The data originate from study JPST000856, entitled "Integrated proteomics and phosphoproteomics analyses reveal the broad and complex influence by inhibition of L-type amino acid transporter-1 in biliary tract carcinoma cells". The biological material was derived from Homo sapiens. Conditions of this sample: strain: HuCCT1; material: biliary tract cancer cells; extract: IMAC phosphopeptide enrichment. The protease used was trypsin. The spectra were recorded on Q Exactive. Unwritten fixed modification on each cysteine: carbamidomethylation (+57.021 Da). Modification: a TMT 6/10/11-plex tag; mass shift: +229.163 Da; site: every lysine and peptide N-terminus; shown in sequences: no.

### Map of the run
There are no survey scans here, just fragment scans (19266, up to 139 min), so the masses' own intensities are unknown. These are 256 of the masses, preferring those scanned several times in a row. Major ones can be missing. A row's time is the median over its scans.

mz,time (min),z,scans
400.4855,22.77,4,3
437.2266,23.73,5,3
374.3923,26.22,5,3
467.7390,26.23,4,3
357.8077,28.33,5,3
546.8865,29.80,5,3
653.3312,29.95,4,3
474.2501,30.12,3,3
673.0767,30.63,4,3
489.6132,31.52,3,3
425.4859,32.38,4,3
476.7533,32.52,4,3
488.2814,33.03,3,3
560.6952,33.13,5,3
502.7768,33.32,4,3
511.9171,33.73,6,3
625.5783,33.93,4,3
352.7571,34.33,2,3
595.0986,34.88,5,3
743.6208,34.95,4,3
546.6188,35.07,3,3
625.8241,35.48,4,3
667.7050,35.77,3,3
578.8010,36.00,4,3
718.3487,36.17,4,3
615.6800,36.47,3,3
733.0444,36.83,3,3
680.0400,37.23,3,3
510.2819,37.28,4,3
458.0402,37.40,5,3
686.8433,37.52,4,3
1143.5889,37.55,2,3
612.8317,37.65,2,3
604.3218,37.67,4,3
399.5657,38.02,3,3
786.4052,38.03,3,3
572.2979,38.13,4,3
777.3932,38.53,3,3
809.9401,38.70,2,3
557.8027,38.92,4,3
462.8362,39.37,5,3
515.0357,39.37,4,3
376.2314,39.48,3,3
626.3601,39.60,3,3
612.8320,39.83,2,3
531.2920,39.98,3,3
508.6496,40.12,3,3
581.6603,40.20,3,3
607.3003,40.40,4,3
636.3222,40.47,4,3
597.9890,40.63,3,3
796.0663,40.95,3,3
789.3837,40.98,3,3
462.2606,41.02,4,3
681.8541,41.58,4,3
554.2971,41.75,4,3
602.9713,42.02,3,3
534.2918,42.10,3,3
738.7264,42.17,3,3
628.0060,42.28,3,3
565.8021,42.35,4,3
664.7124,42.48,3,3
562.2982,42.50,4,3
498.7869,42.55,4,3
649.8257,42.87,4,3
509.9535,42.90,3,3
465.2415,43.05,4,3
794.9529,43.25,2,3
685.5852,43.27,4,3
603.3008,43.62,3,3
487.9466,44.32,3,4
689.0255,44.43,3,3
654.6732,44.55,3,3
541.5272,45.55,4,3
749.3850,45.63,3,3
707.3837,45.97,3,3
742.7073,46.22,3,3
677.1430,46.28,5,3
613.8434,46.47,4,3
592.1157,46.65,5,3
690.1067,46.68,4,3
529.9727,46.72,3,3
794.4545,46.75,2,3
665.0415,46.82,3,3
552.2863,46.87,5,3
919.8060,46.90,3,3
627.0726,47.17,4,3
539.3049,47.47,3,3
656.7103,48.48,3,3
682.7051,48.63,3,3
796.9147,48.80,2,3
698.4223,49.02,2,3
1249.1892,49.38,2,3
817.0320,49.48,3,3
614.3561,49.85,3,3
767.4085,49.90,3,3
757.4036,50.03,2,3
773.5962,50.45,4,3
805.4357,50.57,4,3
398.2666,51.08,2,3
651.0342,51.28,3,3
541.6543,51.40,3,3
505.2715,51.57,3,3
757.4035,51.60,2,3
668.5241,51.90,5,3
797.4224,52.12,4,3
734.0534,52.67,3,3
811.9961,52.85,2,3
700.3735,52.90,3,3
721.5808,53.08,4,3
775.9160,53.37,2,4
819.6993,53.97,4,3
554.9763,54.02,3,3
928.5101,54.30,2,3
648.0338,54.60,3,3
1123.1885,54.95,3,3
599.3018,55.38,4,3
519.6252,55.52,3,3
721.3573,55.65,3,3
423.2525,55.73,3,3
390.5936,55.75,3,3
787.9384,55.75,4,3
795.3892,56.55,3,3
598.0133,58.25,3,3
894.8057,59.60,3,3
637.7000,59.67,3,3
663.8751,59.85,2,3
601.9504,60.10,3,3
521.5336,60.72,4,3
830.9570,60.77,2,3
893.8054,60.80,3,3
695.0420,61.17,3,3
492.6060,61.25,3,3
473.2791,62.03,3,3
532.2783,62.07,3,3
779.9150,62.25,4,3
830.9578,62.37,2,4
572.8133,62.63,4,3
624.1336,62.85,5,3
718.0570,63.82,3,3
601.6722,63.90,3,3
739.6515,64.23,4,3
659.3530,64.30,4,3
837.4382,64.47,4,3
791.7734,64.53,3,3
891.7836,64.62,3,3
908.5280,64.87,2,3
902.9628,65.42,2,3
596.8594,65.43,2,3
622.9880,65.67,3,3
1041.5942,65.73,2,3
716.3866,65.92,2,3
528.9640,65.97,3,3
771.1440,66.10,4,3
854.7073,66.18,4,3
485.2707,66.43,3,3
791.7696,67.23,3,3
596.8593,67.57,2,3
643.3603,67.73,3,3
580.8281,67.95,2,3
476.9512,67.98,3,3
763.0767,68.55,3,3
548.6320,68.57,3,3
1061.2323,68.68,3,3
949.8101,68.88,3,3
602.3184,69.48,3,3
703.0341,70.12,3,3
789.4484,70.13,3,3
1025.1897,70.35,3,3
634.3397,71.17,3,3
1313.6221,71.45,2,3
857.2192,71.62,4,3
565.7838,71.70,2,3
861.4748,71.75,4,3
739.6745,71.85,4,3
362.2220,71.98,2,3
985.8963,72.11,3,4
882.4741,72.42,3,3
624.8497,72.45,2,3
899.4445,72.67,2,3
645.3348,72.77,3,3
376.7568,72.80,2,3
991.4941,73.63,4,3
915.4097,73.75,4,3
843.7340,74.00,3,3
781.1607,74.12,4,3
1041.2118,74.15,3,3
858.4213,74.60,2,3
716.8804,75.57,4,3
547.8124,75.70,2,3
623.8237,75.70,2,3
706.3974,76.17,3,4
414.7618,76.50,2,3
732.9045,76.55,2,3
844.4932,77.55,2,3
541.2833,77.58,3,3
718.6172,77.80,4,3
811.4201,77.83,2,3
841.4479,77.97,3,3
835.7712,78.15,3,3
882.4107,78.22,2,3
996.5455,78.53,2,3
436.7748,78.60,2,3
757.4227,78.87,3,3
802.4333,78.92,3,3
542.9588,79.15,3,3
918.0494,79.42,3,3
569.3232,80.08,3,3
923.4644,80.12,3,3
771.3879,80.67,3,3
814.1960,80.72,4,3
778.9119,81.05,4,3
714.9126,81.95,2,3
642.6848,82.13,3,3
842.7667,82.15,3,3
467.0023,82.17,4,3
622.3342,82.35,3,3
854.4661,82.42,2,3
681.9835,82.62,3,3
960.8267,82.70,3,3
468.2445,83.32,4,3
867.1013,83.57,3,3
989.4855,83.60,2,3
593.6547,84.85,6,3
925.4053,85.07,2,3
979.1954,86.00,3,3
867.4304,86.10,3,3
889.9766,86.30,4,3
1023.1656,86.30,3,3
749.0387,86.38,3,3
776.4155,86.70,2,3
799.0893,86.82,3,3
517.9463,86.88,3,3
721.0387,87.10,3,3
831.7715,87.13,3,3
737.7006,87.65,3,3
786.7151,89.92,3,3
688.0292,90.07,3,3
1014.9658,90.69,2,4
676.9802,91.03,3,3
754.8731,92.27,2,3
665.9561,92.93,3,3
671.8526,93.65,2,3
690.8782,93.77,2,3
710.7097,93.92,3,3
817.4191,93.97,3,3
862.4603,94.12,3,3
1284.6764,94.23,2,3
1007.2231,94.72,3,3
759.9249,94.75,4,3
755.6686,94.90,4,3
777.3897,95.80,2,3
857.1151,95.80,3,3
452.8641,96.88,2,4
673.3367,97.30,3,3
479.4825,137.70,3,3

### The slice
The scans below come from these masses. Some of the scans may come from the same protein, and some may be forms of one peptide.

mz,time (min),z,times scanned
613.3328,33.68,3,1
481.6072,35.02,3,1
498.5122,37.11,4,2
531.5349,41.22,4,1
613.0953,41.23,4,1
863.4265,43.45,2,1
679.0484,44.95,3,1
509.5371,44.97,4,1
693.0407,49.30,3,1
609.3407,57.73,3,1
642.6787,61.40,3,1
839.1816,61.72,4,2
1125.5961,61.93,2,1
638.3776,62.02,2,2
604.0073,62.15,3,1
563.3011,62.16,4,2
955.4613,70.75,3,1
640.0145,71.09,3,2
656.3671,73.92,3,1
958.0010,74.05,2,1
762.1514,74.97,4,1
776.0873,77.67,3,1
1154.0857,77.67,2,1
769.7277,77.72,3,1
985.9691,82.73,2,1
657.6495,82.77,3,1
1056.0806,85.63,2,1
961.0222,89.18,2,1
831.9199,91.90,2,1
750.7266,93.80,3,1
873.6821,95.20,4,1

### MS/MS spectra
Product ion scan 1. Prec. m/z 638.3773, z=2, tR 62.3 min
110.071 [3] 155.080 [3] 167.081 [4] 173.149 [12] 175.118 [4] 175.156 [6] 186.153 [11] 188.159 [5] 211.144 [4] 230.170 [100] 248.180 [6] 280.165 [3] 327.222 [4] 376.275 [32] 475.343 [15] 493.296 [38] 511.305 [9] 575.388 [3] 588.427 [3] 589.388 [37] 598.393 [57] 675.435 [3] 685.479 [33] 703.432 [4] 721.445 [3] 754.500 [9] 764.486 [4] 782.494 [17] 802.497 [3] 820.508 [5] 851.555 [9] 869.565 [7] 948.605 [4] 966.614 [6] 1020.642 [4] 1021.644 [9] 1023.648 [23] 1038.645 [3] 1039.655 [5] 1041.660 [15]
Fragment ions:
376.275	y1 +K
475.343	y2 +V
588.427	y3 +L
685.479	y4 +P
327.222	b1 +P
754.500	y5-H3PO4
851.555	y6-H3PO4
493.296	b3-H3PO4
703.432	b5-H3PO4
802.497	b6-H3PO4
589.388	precursor-H3PO4++
230.170	cleaved tag
Candidate: PPS[Phospho]PLVK
Confidence: near certain, 99%

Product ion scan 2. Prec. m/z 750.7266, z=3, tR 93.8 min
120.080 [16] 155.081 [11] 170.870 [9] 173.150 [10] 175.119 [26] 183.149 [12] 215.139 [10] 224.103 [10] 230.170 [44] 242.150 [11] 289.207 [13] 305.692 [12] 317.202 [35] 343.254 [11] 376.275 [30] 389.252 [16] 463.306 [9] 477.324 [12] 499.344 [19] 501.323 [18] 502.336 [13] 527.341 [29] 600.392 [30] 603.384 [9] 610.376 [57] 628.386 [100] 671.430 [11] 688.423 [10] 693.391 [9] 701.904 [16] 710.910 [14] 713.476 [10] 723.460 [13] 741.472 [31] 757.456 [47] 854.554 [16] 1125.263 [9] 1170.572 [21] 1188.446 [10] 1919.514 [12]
Fragment ions:
175.119	y1 +R
389.252	y3 +TL
502.336	y4 +L
603.384	y5 +T
757.456	y7 +PG
317.202	b1 +S
527.341	b3 +PL
628.386	b4 +T
741.472	b5 +I
854.554	b6 +L
1170.572	y11-H3PO4
610.376	b4-H2O
723.460	b5-H2O
289.207	a1
499.344	a3
600.392	a4
713.476	a5
155.081	int(PG)
215.139	int(LT)
242.150	int(LQ)
230.170	cleaved tag
Candidate: SPLTILQDDNS[Phospho]PGTLTLR
Confidence: near certain, 99%

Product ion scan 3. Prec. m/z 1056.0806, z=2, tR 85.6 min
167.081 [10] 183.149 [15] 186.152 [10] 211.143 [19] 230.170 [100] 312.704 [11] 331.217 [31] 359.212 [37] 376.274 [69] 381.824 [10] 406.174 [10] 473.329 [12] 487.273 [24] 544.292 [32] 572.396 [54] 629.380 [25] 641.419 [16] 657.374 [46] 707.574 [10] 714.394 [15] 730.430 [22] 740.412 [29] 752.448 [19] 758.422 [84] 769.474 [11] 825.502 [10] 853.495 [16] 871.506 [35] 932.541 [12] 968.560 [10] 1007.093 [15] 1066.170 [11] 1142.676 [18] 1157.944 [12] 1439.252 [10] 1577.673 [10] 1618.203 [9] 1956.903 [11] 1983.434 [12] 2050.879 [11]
Fragment ions:
376.274	y1 +K
572.396	y3 +PV
359.212	b1 +E
487.273	b2 +Q
544.292	b3 +G
657.374	b4 +L
758.422	b5 +T
871.506	b6 +L
968.560	b7 +P
641.419	y4-H3PO4
769.474	y5-H3PO4
932.541	y6-H3PO4
1142.676	y8-H3PO4
740.412	b5-H2O
853.495	b6-H2O
331.217	a1
629.380	a4
730.430	a5
1007.093	precursor-H3PO4++
183.149	int(LP-CO)
211.143	int(LP)
230.170	cleaved tag
Candidate: EQGLTLPLYQS[Phospho]PVK
Confidence: near certain, 99%

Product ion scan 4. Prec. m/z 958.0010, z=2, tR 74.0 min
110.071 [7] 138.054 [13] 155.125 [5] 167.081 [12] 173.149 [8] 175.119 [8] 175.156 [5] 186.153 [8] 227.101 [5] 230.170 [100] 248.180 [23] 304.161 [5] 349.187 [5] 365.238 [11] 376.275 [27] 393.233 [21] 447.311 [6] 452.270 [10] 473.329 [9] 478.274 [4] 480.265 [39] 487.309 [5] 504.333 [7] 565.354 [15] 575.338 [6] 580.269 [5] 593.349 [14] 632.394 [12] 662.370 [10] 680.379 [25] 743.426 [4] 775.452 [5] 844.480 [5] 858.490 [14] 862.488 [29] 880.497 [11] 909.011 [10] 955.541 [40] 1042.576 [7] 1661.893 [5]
Fragment ions:
376.275	y1 +K
504.333	y2 +Q
632.394	y3 +Q
858.490	y5 +PE
955.541	y6 +P
478.274	y6++
393.233	b1 +Y
480.265	b2 +S
593.349	b3 +I
680.379	b4 +S
487.309	y2-NH3
743.426	y4-H2O
575.338	b3-H2O
662.370	b4-H2O
775.452	b5-H2O
862.488	b6-H3PO4
365.238	a1
452.270	a2
565.354	a3
909.011	precursor-H3PO4++
227.101	int(PE)
580.269	int(PPEQQ)
230.170	cleaved tag
Candidate: YSISLS[Phospho]PPEQQK
Confidence: very likely, 85%
Other contenders: YSIS[Phospho]LSPPEQQK - long shot, 15%
The doubt is over which residue is modified.

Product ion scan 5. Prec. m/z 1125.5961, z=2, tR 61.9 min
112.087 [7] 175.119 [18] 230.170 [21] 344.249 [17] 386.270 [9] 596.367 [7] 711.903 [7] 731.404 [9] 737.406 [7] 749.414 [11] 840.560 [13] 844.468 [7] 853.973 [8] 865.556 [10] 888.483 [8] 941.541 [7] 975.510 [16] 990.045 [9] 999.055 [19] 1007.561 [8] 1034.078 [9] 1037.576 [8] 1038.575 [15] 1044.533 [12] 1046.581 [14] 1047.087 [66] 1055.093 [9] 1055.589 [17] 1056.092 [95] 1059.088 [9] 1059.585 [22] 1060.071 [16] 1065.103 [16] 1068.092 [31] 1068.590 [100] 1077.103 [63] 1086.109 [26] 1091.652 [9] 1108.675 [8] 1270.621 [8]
Fragment ions:
175.119	y1 +R
749.414	y7
975.510	y9 +PE
386.270	b1 +R
1108.675	b8
731.404	y7-H2O
1044.533	y10-H3PO4
1270.621	y12-H3PO4
596.367	b4-NH3
865.556	b6-NH3
1091.652	b8-NH3
112.087	imm R-NH3
230.170	cleaved tag
Candidate: RLGGLRPES[Phospho]PESLTSVSR
Confidence: very likely, 85%

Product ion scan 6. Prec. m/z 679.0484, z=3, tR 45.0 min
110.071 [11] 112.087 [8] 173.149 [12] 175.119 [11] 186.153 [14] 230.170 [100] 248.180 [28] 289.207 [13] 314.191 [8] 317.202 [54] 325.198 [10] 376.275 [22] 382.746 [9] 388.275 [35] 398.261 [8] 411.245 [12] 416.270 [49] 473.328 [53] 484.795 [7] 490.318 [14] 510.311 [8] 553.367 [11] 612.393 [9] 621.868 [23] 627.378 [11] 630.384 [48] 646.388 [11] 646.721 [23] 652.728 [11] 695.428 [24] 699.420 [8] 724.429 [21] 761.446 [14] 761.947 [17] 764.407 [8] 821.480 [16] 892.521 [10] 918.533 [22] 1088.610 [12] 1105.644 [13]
Fragment ions:
376.275	y1 +K
490.318	y2 +N
627.378	y3 +H
314.191	y3++
724.429	y4 +P
821.480	y5 +P
411.245	y5++
918.533	y6 +P
621.868	y9++ +PAR
317.202	b1 +S
416.270	b2 +V
612.393	b4 +PV
761.446	y12-H3PO4++
398.261	b2-H2O
695.428	b5-H3PO4
510.311	b8-H3PO4++
764.407	b12-H2O++
289.207	a1
388.275	a2
646.388	precursor-H3PO4+++
325.198	int(PAR)
110.071	imm H
112.087	imm R-NH3
230.170	cleaved tag
646.721	precursor-H3PO4+++ isotope
761.947	y12-H3PO4++ isotope
Candidate: SVPVT[Phospho]PARPPPHNK
Confidence: near certain, 99%

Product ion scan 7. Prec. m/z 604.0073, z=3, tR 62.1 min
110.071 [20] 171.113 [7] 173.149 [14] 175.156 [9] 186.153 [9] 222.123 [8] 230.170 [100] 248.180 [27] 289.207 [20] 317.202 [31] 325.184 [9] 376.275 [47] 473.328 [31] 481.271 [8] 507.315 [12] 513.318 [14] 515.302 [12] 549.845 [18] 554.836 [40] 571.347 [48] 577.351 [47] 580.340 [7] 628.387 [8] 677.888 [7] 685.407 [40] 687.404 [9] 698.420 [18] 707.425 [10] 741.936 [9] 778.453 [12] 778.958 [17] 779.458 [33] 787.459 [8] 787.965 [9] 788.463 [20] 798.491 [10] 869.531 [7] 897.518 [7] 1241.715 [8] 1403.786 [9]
Fragment ions:
376.275	y1 +K
507.315	y2 +M
317.202	b1 +S
515.302	b3 +PT
628.387	b4 +L
685.407	b5 +G
798.491	b6 +I
869.531	b7 +A
513.318	b8++ +R
687.404	y4-H3PO4
698.420	y11-H3PO4++
554.836	b9-H3PO4++
289.207	a1
571.347	precursor-H3PO4+++
171.113	int(LG)
230.170	cleaved tag
Candidate: SPTLGIART[Phospho]PMK
Confidence: near certain, 99%

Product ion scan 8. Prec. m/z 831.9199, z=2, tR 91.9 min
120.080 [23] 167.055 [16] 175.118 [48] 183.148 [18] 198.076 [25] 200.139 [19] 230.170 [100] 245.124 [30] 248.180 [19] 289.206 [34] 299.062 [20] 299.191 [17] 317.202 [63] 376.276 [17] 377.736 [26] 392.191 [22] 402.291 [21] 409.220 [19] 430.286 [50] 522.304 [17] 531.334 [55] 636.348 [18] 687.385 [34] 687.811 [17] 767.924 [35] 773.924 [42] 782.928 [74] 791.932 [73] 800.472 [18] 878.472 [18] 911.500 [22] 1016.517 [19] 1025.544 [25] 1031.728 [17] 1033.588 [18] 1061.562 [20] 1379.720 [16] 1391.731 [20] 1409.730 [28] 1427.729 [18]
Fragment ions:
175.118	y1 +R
409.220	y3 +FS
522.304	y4 +I
636.348	y5 +N
878.472	y7 +LE
317.202	b1 +S
430.286	b2 +L
531.334	b3 +T
245.124	y2-NH3
392.191	y3-NH3
687.385	b5-H3PO4
800.472	b6-H3PO4
289.206	a1
402.291	a2
782.928	precursor-H3PO4++
120.080	imm F
230.170	cleaved tag
Candidate: SLTSS[Phospho]LENIFSR
Confidence: likely, 75%
Other contenders: SLTS[Phospho]SLENIFSR - long shot, 25%
The doubt is over which residue is modified.

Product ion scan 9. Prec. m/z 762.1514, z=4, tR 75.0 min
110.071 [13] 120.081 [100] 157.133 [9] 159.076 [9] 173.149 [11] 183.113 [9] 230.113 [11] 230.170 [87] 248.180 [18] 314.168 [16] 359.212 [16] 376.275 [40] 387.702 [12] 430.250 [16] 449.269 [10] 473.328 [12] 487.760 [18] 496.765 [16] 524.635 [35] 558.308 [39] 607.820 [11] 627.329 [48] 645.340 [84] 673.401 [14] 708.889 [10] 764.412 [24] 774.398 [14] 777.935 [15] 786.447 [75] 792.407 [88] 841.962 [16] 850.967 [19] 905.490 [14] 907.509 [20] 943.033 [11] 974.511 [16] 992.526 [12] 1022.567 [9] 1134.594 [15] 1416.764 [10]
Fragment ions:
376.275	y1 +K
359.212	b1 +E
430.250	b2 +A
558.308	b3 +Q
645.340	b4 +S
792.407	b5 +F
905.490	b6 +I
992.526	b7 +S
1134.594	b9 +AA
673.401	y8-H3PO4++
786.447	y10-H3PO4++
850.967	y11-H3PO4++
907.509	y12-H3PO4++
943.033	y13-H3PO4++
627.329	b4-H2O
774.398	b5-H2O
974.511	b7-H2O
764.412	a5
159.076	int(SA)
230.113	int(SAA)
314.168	int(AIE)
120.081	imm F
230.170	cleaved tag
Candidate: EAQSFISAAIEPES[Phospho]GKSNERK
Confidence: toss-up, 50%
Other contenders: EAQSFISAAIEPESGKS[Phospho]NERK - toss-up, 45%
The doubt is over which residue is modified.

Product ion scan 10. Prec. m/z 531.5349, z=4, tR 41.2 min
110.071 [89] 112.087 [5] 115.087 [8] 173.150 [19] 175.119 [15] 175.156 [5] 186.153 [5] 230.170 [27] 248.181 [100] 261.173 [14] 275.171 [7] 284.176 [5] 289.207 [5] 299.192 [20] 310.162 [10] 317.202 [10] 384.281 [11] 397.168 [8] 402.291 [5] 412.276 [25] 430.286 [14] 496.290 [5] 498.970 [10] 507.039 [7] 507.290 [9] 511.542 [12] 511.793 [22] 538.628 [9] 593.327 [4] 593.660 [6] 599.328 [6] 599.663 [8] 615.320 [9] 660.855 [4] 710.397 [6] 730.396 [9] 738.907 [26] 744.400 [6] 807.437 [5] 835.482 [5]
Fragment ions: no ion series assigned
Candidate: not identified

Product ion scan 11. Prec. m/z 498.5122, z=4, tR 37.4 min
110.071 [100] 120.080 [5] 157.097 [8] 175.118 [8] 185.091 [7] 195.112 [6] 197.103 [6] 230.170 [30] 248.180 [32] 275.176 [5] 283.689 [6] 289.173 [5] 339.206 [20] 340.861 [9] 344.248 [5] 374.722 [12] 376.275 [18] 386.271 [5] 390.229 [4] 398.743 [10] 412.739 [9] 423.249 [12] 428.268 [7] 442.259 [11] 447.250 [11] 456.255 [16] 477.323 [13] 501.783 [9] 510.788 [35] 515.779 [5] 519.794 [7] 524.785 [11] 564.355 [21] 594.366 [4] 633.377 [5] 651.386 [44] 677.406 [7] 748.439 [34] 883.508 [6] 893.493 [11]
Fragment ions:
376.275	y1 +K
477.323	y2 +T
564.355	y3 +S
651.386	y4 +S
748.439	y5 +P
374.722	y5++
423.249	y6++ +P
386.271	b1 +R
594.366	b3 +AH
633.377	y4-H2O
289.173	b3-NH3++
677.406	b4-H3PO4
339.206	b4-H3PO4++
412.739	b5-H3PO4++
456.255	b6-H3PO4++
524.785	b7-H3PO4++
157.097	int(PS-CO)
185.091	int(PS)
195.112	int(PP)
110.071	imm H
120.080	imm F
230.170	cleaved tag
Candidate: RAHT[Phospho]FSHPPSSTK
Confidence: near certain, 99%

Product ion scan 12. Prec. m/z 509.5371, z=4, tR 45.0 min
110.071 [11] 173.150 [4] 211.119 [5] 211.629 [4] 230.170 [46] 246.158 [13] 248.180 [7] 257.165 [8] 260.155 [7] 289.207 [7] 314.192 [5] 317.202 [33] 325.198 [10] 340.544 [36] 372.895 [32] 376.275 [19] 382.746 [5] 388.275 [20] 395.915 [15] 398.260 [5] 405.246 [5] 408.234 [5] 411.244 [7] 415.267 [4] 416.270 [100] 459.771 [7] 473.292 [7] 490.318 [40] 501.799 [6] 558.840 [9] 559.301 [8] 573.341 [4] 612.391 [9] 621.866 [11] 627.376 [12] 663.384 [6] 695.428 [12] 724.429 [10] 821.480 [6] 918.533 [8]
The same neutral mass as scan 6, in a different charge state and at about the same time. Shared peaks include that scan's y2, y3, y3++, y4, y5, y5++, y6 and y9++.
Fragment ions:
376.275	y1 +K
490.318	y2 +N
627.376	y3 +H
314.192	y3++
724.429	y4 +P
821.480	y5 +P
411.244	y5++
918.533	y6 +P
459.771	y6++
573.341	y8++ +AR
621.866	y9++ +P
317.202	b1 +S
416.270	b2 +V
612.391	b4 +PV
559.301	b8++
473.292	y2-NH3
663.384	y10-H3PO4++
398.260	b2-H2O
695.428	b5-H3PO4
558.840	b9-H3PO4++
289.207	a1
388.275	a2
325.198	int(PAR)
110.071	imm H
230.170	cleaved tag
Candidate: SVPVT[Phospho]PARPPPHNK
Confidence: near certain, 99%

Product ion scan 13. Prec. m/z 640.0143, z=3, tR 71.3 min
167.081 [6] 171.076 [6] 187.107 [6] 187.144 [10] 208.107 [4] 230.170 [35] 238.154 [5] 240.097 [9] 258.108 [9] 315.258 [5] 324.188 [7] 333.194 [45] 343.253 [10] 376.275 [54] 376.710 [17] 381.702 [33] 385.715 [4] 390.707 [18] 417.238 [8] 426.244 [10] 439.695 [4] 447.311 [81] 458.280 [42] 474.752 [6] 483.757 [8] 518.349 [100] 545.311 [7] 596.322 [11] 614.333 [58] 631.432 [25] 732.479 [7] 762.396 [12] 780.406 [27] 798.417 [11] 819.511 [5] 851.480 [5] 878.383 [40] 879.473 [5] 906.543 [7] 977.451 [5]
Fragment ions: no ion series assigned
Candidate: unknown

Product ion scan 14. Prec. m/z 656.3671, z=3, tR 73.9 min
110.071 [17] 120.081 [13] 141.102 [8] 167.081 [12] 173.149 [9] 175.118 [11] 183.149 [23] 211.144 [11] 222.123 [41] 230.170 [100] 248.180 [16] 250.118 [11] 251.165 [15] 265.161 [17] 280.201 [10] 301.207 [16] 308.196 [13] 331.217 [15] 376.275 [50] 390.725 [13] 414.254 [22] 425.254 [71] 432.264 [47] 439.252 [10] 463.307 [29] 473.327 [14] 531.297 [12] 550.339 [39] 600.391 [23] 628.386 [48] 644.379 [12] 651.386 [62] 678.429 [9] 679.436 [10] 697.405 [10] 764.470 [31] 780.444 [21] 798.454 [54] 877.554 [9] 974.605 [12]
Fragment ions:
376.275	y1 +K
463.307	y2 +S
550.339	y3 +S
651.386	y4 +T
764.470	y5 +L
877.554	y6 +L
974.605	y7 +P
331.217	b1 +T
432.264	b2 +T
628.386	b4 +PV
414.254	b2-H2O
697.405	b5-H2O
798.454	b6-H3PO4
600.391	a4
183.149	int(PL-CO)
211.144	int(PL)
308.196	int(PPL)
230.170	cleaved tag
Candidate: TTPVST[Phospho]PPLLTSSK
Confidence: likely, 65%
Other contenders: TTPVS[Phospho]TPPLLTSSK - long shot, 35%
The doubt is over which residue is modified.

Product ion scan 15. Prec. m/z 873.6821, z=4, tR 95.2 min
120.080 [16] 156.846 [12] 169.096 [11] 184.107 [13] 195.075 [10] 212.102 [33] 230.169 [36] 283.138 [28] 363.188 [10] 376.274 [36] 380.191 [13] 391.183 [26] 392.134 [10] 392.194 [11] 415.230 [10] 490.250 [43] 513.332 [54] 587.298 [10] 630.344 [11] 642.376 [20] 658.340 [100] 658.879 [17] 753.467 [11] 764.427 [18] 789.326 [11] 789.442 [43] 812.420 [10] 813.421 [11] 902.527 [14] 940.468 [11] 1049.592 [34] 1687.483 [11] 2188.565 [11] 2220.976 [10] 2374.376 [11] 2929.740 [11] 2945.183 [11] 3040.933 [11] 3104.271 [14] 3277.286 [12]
Fragment ions:
376.274	y1 +K
513.332	y2 +H
642.376	y3 +E
789.442	y4 +F
902.527	y5 +I
1049.592	y6 +F
658.879	y9++ +PAV
764.427	y11++ +PN
283.138	int(NPA)
380.191	int(PNPA)
415.230	int(PAVF)
120.080	imm F
230.169	cleaved tag
Candidate: CVPAPGAGASGGTS[Phospho]PSATQPNPAVFIFEHK picked at isotope +1
Confidence: toss-up, 45%
Other contenders: CVPAPGAGAS[Phospho]GGTSPSATQPNPAVFIFEHK picked at isotope +1 - long shot, 15%; CVPAPGAGASGGTSPS[Phospho]ATQPNPAVFIFEHK picked at isotope +1 - long shot, 10%; CVPAPGAGASGGT[Phospho]SPSATQPNPAVFIFEHK picked at isotope +1 - long shot, 10%
The doubt is over which residue is modified.

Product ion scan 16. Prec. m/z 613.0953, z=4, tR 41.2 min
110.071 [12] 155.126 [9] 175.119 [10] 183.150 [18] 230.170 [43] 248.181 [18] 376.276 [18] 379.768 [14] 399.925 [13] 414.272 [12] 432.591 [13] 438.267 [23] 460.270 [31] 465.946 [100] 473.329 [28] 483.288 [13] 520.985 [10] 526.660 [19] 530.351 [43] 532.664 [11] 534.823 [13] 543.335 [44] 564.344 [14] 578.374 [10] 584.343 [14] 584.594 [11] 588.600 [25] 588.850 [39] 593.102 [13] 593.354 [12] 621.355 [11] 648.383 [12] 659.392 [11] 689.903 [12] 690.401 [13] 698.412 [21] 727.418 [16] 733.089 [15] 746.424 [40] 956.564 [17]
Fragment ions:
376.276	y1 +K
473.329	y2 +P
530.351	y3 +G
659.392	y4 +E
746.424	y5 +S
956.564	y7 +PI
399.925	b7+++
438.267	b8+++ +D
648.383	b8-NH3++
698.412	b9-H3PO4++
588.600	precursor-H3PO4++++
230.170	cleaved tag
588.850	precursor-H3PO4++++ isotope
Candidate: GKRPSGRDT[Phospho]PISEGPK
Confidence: likely, 65%
Other contenders: GKRPS[Phospho]GRDTPISEGPK - long shot, 30%
The doubt is over which residue is modified.

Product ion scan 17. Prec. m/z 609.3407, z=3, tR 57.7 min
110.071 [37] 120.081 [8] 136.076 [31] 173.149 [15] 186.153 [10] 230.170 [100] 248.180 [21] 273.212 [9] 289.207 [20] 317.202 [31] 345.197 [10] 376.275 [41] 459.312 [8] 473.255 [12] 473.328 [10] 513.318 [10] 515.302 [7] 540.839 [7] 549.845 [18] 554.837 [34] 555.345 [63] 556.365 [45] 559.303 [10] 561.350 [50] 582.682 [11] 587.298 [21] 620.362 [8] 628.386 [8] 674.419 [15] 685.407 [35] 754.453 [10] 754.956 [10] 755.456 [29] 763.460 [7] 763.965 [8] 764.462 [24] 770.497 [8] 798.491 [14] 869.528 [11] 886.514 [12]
Relative to scan 7, this peptide measures about 16.00 Da heavier. Shared peaks include scan 7's b1, b3, b4, b5, b6, b7, b8++ and y1.
Fragment ions:
376.275	y1 +K
620.362	y3 +PM[Oxidation]
317.202	b1 +S
515.302	b3 +PT
628.386	b4 +L
685.407	b5 +G
798.491	b6 +I
869.528	b7 +A
513.318	b8++ +R
459.312	y2-CH4SO
556.365	y3-CH4SO
554.837	b9-H3PO4++
289.207	a1
770.497	a6
230.170	cleaved tag
Candidate: SPTLGIART[Phospho]PM[Oxidation]K
Confidence: near certain, 99%

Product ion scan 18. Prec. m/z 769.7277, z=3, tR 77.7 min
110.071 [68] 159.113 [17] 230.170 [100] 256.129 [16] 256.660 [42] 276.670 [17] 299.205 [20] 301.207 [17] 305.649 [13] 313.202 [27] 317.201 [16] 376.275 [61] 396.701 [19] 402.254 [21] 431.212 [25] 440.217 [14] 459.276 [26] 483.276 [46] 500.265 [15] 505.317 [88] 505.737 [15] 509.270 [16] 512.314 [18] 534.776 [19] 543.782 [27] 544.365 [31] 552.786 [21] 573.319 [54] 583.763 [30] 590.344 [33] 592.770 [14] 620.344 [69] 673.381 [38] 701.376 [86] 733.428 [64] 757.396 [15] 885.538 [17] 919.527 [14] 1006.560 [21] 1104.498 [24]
Fragment ions:
376.275	y1 +K
505.317	y2 +E
620.344	y3 +D
733.428	y4 +L
919.527	y6 +SV
1006.560	y7 +S
305.649	b3++ +RGS[Phospho]
512.314	b3-H3PO4
256.660	b3-H3PO4++
313.202	b4-H3PO4++
396.701	b5-H2O++
440.217	b6-H2O++
505.737	b7-H2O++
509.270	b8-H3PO4++
552.786	b9-H3PO4++
592.770	b9-H2O++
230.170	cleaved tag
Candidate: RGS[Phospho]ISSMSSVSSVLDEK
Confidence: near certain, 98%

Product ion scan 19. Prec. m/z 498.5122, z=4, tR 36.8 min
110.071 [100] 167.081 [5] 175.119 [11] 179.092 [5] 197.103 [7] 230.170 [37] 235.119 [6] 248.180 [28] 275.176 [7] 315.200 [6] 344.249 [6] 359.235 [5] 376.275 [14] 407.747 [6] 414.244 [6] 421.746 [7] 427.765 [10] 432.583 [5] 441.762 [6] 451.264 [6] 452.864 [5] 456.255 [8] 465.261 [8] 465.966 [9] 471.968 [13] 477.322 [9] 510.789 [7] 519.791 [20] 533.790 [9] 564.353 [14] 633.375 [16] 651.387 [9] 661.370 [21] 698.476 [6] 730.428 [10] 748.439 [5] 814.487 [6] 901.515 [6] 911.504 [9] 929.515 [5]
Same precursor as scan 11. A modification may sit on another residue here, which would move the fragments between the two sites. The peaks in common include scan 11's y1, y2 and y3.
Fragment ions:
376.275	y1 +K
477.322	y2 +T
564.353	y3 +S
421.746	b5++
929.515	b6 +S
465.261	b6++
533.790	b7++ +H
633.375	y4-H3PO4
730.428	y5-H3PO4
414.244	y6-H3PO4++
911.504	b6-H2O
456.255	b6-H2O++
901.515	a6
235.119	int(HP)
110.071	imm H
230.170	cleaved tag
Candidate: RAHTFSHPPS[Phospho]STK
Confidence: very likely, 85%
Other contenders: RAHTFS[Phospho]HPPSSTK - long shot, 5%
The doubt is over which residue is modified.

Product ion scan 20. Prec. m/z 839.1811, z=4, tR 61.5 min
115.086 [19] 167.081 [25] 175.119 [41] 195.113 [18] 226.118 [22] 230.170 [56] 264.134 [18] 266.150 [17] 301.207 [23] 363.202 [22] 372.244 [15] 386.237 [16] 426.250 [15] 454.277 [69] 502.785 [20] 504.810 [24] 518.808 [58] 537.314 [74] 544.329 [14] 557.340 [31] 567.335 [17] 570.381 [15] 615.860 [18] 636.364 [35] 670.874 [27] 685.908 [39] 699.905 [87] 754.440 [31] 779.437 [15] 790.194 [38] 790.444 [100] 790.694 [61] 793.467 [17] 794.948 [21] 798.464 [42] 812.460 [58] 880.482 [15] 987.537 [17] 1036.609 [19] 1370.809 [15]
Fragment ions:
175.119	y1 +R
557.340	y5
454.277	y8++ +PPR
301.207	b1 +A
372.244	b2 +A
544.329	b4 +TA
386.237	b6++ +AR
1036.609	b9 +PPA
518.808	b9++
567.335	b10++ +P
615.860	b11++ +P
699.905	b13++ +PA
812.460	b15++ +PQ
793.467	y7-NH3
537.314	y10-H3PO4++
636.364	y12-H3PO4++
754.440	b6-NH3
426.250	b7-NH3++
195.113	int(PP)
226.118	int(PQ)
266.150	int(PPA)
363.202	int(PPAP)
230.170	cleaved tag
Candidate: AATAARPPAPPPAPQPPS[Phospho]PTPS[Phospho]PPRPTLAR
Confidence: likely, 80%
Other contenders: AATAARPPAPPPAPQPPSPT[Phospho]PS[Phospho]PPRPTLAR - long shot, 10%
The doubt is over which residue is modified.

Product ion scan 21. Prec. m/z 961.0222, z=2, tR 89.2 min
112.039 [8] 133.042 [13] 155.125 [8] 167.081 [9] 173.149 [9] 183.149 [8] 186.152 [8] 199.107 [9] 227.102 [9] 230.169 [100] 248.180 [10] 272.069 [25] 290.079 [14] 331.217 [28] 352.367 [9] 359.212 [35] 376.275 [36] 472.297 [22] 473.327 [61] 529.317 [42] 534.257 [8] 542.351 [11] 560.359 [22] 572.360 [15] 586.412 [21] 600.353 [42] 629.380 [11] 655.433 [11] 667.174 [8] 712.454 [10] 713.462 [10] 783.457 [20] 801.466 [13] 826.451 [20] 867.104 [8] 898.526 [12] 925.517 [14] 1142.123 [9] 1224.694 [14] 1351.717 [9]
Fragment ions:
376.275	y1 +K
359.212	b1 +E
472.297	b2 +I
600.353	b3 +Q
331.217	a1
572.360	a3
230.169	cleaved tag
Candidate: EIQRIM[Oxidation]HNYDK
Confidence: long shot, 30%

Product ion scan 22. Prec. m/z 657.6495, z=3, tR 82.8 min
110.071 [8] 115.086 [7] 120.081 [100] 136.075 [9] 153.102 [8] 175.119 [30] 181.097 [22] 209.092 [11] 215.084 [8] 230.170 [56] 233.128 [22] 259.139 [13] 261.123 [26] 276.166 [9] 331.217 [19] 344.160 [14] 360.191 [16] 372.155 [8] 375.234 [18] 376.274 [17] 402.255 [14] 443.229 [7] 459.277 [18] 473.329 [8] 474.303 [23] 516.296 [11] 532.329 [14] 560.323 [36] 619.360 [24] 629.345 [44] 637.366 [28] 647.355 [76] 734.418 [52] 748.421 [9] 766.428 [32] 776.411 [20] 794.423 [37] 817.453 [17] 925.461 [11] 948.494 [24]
Fragment ions:
175.119	y1 +R
276.166	y2 +T
375.234	y3 +V
474.303	y4 +V
637.366	y5 +Y
734.418	y6 +P
331.217	b1 +T
402.255	b2 +A
459.277	b3 +G
560.323	b4 +T
647.355	b5 +S
794.423	b6 +F
925.461	b7 +M
259.139	y2-NH3
619.360	y5-H2O
817.453	y7-H3PO4
948.494	y8-H3PO4
629.345	b5-H2O
776.411	b6-H2O
532.329	a4
766.428	a6
233.128	int(PY-CO)
261.123	int(PY)
360.191	int(PYV)
120.081	imm F
136.075	imm Y
230.170	cleaved tag
Candidate: TAGTSFMMT[Phospho]PYVVTR
Confidence: near certain, 99%

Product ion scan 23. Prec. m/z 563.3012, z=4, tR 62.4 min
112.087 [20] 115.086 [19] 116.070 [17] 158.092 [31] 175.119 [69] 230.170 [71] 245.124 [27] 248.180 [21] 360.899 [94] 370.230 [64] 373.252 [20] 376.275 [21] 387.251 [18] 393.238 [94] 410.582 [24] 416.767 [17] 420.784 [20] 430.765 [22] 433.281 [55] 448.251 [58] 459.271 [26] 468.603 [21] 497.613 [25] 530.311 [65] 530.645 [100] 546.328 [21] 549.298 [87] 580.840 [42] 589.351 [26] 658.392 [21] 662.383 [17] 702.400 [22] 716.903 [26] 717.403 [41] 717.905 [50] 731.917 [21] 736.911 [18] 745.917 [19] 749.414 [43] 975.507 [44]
The same neutral mass as scan 5, at another charge and at about the same time. Shared peaks include that scan's y1, y7 and y9.
Fragment ions:
175.119	y1 +R
448.251	y4 +SVS
549.298	y5 +T
662.383	y6 +L
749.414	y7 +S
975.507	y9 +PE
370.230	b8+++
158.092	y1-NH3
245.124	y2-NH3
433.281	b6-NH3++
546.328	b8-NH3++
589.351	b9-H3PO4++
702.400	b11-H3PO4++
745.917	b12-H3PO4++
112.087	imm R-NH3
230.170	cleaved tag
Candidate: RLGGLRPES[Phospho]PESLTSVSR
Confidence: very likely, 90%

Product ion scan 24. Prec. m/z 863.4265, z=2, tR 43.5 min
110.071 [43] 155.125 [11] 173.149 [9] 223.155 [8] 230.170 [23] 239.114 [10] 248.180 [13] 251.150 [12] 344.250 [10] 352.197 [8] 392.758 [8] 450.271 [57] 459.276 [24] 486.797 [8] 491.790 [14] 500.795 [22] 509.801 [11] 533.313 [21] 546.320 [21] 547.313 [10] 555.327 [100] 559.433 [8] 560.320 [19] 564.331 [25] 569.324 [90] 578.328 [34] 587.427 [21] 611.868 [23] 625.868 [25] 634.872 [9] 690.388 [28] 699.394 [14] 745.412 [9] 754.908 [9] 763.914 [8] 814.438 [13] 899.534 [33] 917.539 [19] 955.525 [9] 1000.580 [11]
Fragment ions:
587.427	b1 +K
917.539	b4 +QSD
899.534	b4-H2O
1000.580	b5-H3PO4
500.795	b5-H3PO4++
569.324	b6-H3PO4++
625.868	b7-H3PO4++
690.388	b8-H3PO4++
754.908	b9-H3PO4++
559.433	a1
814.438	precursor-H3PO4++
110.071	imm H
230.170	cleaved tag
Candidate: KQSDT[Phospho]HLEET
Confidence: toss-up, 60%
Other contenders: KQS[Phospho]DTHLEET - long shot, 25%; KQSDTHLEET[Phospho] - long shot, 10%
The doubt is over which residue is modified.

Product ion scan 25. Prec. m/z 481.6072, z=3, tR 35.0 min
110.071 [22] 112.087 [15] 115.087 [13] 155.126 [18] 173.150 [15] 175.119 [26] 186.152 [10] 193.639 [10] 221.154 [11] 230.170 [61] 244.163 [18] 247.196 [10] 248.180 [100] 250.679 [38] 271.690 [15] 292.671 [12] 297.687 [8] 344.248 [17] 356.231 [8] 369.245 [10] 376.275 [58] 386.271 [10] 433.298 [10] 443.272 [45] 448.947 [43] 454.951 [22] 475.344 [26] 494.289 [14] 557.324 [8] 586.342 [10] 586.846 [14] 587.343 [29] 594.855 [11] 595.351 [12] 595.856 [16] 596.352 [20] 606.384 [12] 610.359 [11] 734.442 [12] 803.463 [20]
Fragment ions:
376.275	y1 +K
475.344	y2 +V
606.384	y3 +M
734.442	y5 +GA
386.271	b1 +R
193.639	b1++
271.690	b2++ +R
803.463	y6-H3PO4
448.947	precursor-H3PO4+++
112.087	imm R-NH3
230.170	cleaved tag
Candidate: RRS[Phospho]GAMVK
Confidence: near certain, 99%

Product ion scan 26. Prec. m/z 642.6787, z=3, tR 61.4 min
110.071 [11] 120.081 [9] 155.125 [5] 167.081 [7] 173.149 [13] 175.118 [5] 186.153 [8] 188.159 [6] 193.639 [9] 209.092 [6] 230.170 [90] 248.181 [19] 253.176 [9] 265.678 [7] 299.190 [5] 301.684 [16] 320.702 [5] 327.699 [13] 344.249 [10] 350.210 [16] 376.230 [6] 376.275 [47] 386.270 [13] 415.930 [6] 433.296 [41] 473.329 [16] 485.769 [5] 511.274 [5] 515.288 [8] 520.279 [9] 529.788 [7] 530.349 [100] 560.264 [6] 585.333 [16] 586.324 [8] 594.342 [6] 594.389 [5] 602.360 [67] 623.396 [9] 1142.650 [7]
Fragment ions:
376.275	y1 +K
433.296	y2 +G
530.349	y3 +P
265.678	y3++
386.270	b1 +R
193.639	b1++
602.360	b3-H3PO4
301.684	b3-H3PO4++
350.210	b4-H3PO4++
485.769	b7-H3PO4++
120.081	imm F
230.170	cleaved tag
Candidate: RFS[Phospho]PPSSSLQPGK
Confidence: very likely, 95%

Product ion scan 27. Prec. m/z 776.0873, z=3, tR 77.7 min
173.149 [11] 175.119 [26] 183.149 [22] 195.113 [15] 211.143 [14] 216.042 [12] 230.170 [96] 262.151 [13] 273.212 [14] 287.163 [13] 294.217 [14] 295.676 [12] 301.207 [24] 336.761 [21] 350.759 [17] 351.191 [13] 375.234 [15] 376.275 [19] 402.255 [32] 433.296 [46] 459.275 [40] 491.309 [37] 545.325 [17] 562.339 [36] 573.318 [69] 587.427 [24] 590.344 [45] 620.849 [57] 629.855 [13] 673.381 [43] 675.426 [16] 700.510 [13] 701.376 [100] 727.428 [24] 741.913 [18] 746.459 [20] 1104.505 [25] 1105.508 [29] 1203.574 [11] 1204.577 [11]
Fragment ions:
376.275	y1 +K
433.296	y2 +G
562.339	y3 +E
675.426	y4 +L
746.459	y5 +A
587.427	b1 +K
294.217	b1++
700.510	b2 +L
350.759	b2++
491.309	b5-H3PO4++
620.849	b8-H3PO4++
741.913	b10-H3PO4++
230.170	cleaved tag
Candidate: KLPS[Phospho]DSGDLEALEGK
Confidence: very likely, 95%

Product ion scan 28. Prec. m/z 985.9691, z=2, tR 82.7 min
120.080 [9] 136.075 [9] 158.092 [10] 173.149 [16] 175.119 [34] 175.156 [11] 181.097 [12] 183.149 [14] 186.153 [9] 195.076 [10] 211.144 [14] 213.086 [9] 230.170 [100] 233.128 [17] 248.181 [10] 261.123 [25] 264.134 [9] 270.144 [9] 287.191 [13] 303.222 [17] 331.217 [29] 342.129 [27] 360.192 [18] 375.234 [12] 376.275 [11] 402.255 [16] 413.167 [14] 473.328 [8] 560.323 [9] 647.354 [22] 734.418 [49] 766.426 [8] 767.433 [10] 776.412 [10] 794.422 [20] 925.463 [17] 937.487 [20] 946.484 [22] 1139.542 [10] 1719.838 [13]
The same neutral mass as scan 22, in a different charge state and at about the same time. The peaks in common include that scan's b2, b4, b5, b6, b7, y1, y3 and y6.
Fragment ions:
175.119	y1 +R
375.234	y3 +VT
734.418	y6 +PYV
331.217	b1 +T
402.255	b2 +A
560.323	b4 +GT
647.354	b5 +S
794.422	b6 +F
925.463	b7 +M
158.092	y1-NH3
776.412	b6-H2O
1139.542	b9-H3PO4
303.222	a1
766.426	a6
360.192	int(PYV)
120.080	imm F
136.075	imm Y
230.170	cleaved tag
Candidate: TAGTSFMMT[Phospho]PYVVTR
Confidence: near certain, 99%

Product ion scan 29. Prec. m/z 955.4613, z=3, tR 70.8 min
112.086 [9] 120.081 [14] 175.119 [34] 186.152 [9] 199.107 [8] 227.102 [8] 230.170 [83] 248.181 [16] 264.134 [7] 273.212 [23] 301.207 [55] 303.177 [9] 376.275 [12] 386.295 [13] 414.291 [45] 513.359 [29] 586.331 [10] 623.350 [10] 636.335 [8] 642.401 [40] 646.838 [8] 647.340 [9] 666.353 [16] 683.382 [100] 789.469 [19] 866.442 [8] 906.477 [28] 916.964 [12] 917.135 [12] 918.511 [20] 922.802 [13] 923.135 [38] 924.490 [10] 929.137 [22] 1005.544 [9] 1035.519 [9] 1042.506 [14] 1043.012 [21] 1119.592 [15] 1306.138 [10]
Fragment ions:
175.119	y1 +R
303.177	y2 +Q
586.331	y5 +PSV
683.382	y6 +P
301.207	b1 +A
414.291	b2 +L
513.359	b3 +V
642.401	b4 +E
789.469	b5 +F
918.511	b6 +E
1005.544	b7 +S
1119.592	b8 +N
866.442	b13++
666.353	y6-NH3
906.477	y9-H3PO4
1035.519	y10-H3PO4
646.838	y12-H3PO4++
1042.506	b17-H3PO4++
273.212	a1
386.295	a2
922.802	precursor-H3PO4+++
199.107	int(PE-CO)
227.102	int(PE)
112.086	imm R-NH3
120.081	imm F
230.170	cleaved tag
647.340	y12-H3PO4++ isotope
923.135	precursor-H3PO4+++ isotope
1043.012	b17-H3PO4++ isotope
Candidate: ALVEFESNPEETREPGS[Phospho]PPSVQR
Confidence: near certain, 98%

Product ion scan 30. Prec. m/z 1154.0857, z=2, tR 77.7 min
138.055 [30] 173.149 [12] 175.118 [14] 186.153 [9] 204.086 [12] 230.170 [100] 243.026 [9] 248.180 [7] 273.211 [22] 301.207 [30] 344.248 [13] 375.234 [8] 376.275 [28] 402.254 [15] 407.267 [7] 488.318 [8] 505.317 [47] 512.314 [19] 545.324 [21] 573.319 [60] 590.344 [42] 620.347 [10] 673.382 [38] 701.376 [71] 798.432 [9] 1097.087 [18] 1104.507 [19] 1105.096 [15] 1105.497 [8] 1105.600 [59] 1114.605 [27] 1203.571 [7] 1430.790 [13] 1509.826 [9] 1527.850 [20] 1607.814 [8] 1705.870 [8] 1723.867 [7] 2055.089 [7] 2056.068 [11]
Fragment ions:
376.275	y1 +K
505.317	y2 +E
620.347	y3 +D
512.314	b3-H3PO4
1105.096	precursor-H3PO4++
230.170	cleaved tag
Candidate: RGS[Phospho]ISSMSSVSSVLDEK
Confidence: long shot, 35%
Other contenders: RGSIS[Phospho]SMSSVSSVLDEK - long shot, 15%; RGSISS[Phospho]MSSVSSVLDEK - long shot, 15%; RGSISSMS[Phospho]SVSSVLDEK - long shot, 10%
The doubt is over which residue is modified.

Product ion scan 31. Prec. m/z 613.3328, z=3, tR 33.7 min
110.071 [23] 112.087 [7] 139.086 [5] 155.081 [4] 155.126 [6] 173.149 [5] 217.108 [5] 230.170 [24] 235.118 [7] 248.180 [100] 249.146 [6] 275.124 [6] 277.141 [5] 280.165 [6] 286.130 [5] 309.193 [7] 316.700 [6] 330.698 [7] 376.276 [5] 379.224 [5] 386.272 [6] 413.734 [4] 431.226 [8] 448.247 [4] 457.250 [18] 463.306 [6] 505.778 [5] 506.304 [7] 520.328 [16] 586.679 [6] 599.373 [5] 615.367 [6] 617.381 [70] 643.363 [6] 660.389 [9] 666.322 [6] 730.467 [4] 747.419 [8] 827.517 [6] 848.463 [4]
Fragment ions:
376.276	y1 +K
463.306	y2 +S
520.328	y3 +G
617.381	y4 +P
309.193	y4++
730.467	y5 +L
827.517	y6 +P
386.272	b1 +R
660.389	b3 +HH
330.698	b3++
379.224	b4++ +P
599.373	y4-H2O
506.304	b2-NH3
643.363	b3-NH3
413.734	b5-H3PO4++
457.250	b6-H3PO4++
505.778	b7-H3PO4++
155.081	int(PG)
235.118	int(HP)
275.124	int(HH)
110.071	imm H
112.087	imm R-NH3
230.170	cleaved tag
Candidate: RHHPS[Phospho]SPLPGSK
Confidence: likely, 65%
Other contenders: RHHPSS[Phospho]PLPGSK - long shot, 35%
The doubt is over which residue is modified.

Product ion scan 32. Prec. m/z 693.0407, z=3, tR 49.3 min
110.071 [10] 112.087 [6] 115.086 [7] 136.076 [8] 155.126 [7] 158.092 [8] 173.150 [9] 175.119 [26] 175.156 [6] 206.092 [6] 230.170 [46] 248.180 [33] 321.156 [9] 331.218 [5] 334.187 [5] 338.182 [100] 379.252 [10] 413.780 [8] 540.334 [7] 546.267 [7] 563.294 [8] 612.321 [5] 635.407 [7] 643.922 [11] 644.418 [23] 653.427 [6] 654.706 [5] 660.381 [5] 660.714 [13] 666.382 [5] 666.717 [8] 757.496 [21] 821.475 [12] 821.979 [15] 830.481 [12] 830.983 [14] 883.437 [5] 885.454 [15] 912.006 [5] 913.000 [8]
Fragment ions:
175.119	y1 +R
338.182	y2 +Y
563.294	y9++
331.218	b1 +T
158.092	y1-NH3
321.156	y2-NH3
883.437	y7-NH3
757.496	b3-H3PO4
379.252	b3-H3PO4++
540.334	b6-H3PO4++
821.475	b11-H3PO4++
660.381	precursor-H3PO4+++
112.087	imm R-NH3
136.076	imm Y
230.170	cleaved tag
821.979	b11-H3PO4++ isotope
Candidate: TKS[Phospho]PPQPPRPDYR
Confidence: near certain, 98%

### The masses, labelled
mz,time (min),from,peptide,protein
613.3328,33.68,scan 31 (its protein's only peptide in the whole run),RHHPS[Phospho]SPLPGSK (site uncertain),KANSL3 (rests on one peptide)
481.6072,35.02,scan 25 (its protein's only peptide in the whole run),RRS[Phospho]GAMVK,HNRNPL (rests on one peptide)
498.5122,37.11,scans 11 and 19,RAHT[Phospho]FSHPPSSTK,TBC1D4
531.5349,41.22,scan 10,unknown,-
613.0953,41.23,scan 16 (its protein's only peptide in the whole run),GKRPSGRDT[Phospho]PISEGPK (site uncertain),KIF14 (rests on one peptide)
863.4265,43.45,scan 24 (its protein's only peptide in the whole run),KQSDT[Phospho]HLEET (site uncertain),CD274 (rests on one peptide)
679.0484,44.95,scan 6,SVPVT[Phospho]PARPPPHNK,CDCA3
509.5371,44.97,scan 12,SVPVT[Phospho]PARPPPHNK,CDCA3
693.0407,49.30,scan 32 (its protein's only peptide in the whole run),TKS[Phospho]PPQPPRPDYR,SHB (rests on one peptide)
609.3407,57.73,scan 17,SPTLGIART[Phospho]PM[Oxidation]K,CDCA3
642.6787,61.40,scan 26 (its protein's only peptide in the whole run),RFS[Phospho]PPSSSLQPGK,RUNX2 (rests on one peptide)
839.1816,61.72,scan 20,AATAARPPAPPPAPQPPS[Phospho]PTPS[Phospho]PPRPTLAR (site uncertain),AKT1S1
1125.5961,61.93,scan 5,RLGGLRPES[Phospho]PESLTSVSR,CCDC86
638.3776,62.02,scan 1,PPS[Phospho]PLVK,CDCA3
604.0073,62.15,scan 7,SPTLGIART[Phospho]PMK,CDCA3
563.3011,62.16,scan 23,RLGGLRPES[Phospho]PESLTSVSR,CCDC86
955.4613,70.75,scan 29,ALVEFESNPEETREPGS[Phospho]PPSVQR,CCDC86
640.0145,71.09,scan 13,unknown,-
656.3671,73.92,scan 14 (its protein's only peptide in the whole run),TTPVST[Phospho]PPLLTSSK (site uncertain),NRIP1 (rests on one peptide)
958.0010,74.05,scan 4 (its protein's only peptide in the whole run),YSISLS[Phospho]PPEQQK (site uncertain),ACAP2 (rests on one peptide)
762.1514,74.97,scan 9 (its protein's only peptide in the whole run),EAQSFISAAIEPES[Phospho]GKSNERK (site uncertain),SREK1 (rests on one peptide)
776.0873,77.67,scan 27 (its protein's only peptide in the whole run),KLPS[Phospho]DSGDLEALEGK,NEMF (rests on one peptide)
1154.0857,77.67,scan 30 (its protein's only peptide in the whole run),RGS[Phospho]ISSMSSVSSVLDEK (only a guess),"RBSN, if the peptide is right (rests on one peptide)"
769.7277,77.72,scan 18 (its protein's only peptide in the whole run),RGS[Phospho]ISSMSSVSSVLDEK,RBSN (rests on one peptide)
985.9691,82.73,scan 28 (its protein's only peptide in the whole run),TAGTSFMMT[Phospho]PYVVTR,MAPK8 (or a close relative) (rests on one peptide)
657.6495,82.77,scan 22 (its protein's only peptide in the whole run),TAGTSFMMT[Phospho]PYVVTR,MAPK8 (or a close relative) (rests on one peptide)
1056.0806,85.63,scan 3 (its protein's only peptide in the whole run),EQGLTLPLYQS[Phospho]PVK,BRCA2 (rests on one peptide)
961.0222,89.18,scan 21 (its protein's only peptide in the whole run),EIQRIM[Oxidation]HNYDK (only a guess),"PIK3R1, if the peptide is right (rests on one peptide)"
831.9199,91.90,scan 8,SLTSS[Phospho]LENIFSR (site uncertain),TBC1D4
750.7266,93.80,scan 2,SPLTILQDDNS[Phospho]PGTLTLR,CDCA3
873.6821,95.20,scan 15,CVPAPGAGASGGTS[Phospho]PSATQPNPAVFIFEHK picked at isotope +1 (only a guess),"TBC1D4, if the peptide is right"

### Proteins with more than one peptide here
- Scans 1, 2, 6, 7, 12 and 17: 4 peptides of Cell division cycle-associated protein 3 (CDCA3, Q99618). These scans cover residues 6-19, 68-79, 85-91 and 199-216 of its 268 residues.
- Scans 5, 23 and 29: 2 peptides of Coiled-coil domain-containing protein 86 (CCDC86, Q9H6F5). These scans cover residues 10-27 and 31-53 of its 360 residues.
- Scans 8, 11 and 19: 2 peptides of TBC1 domain family member 4 (TBC1D4, O60343). These scans cover residues 566-577 and 639-651 of its 1298 residues. Scan 15 may belong here too.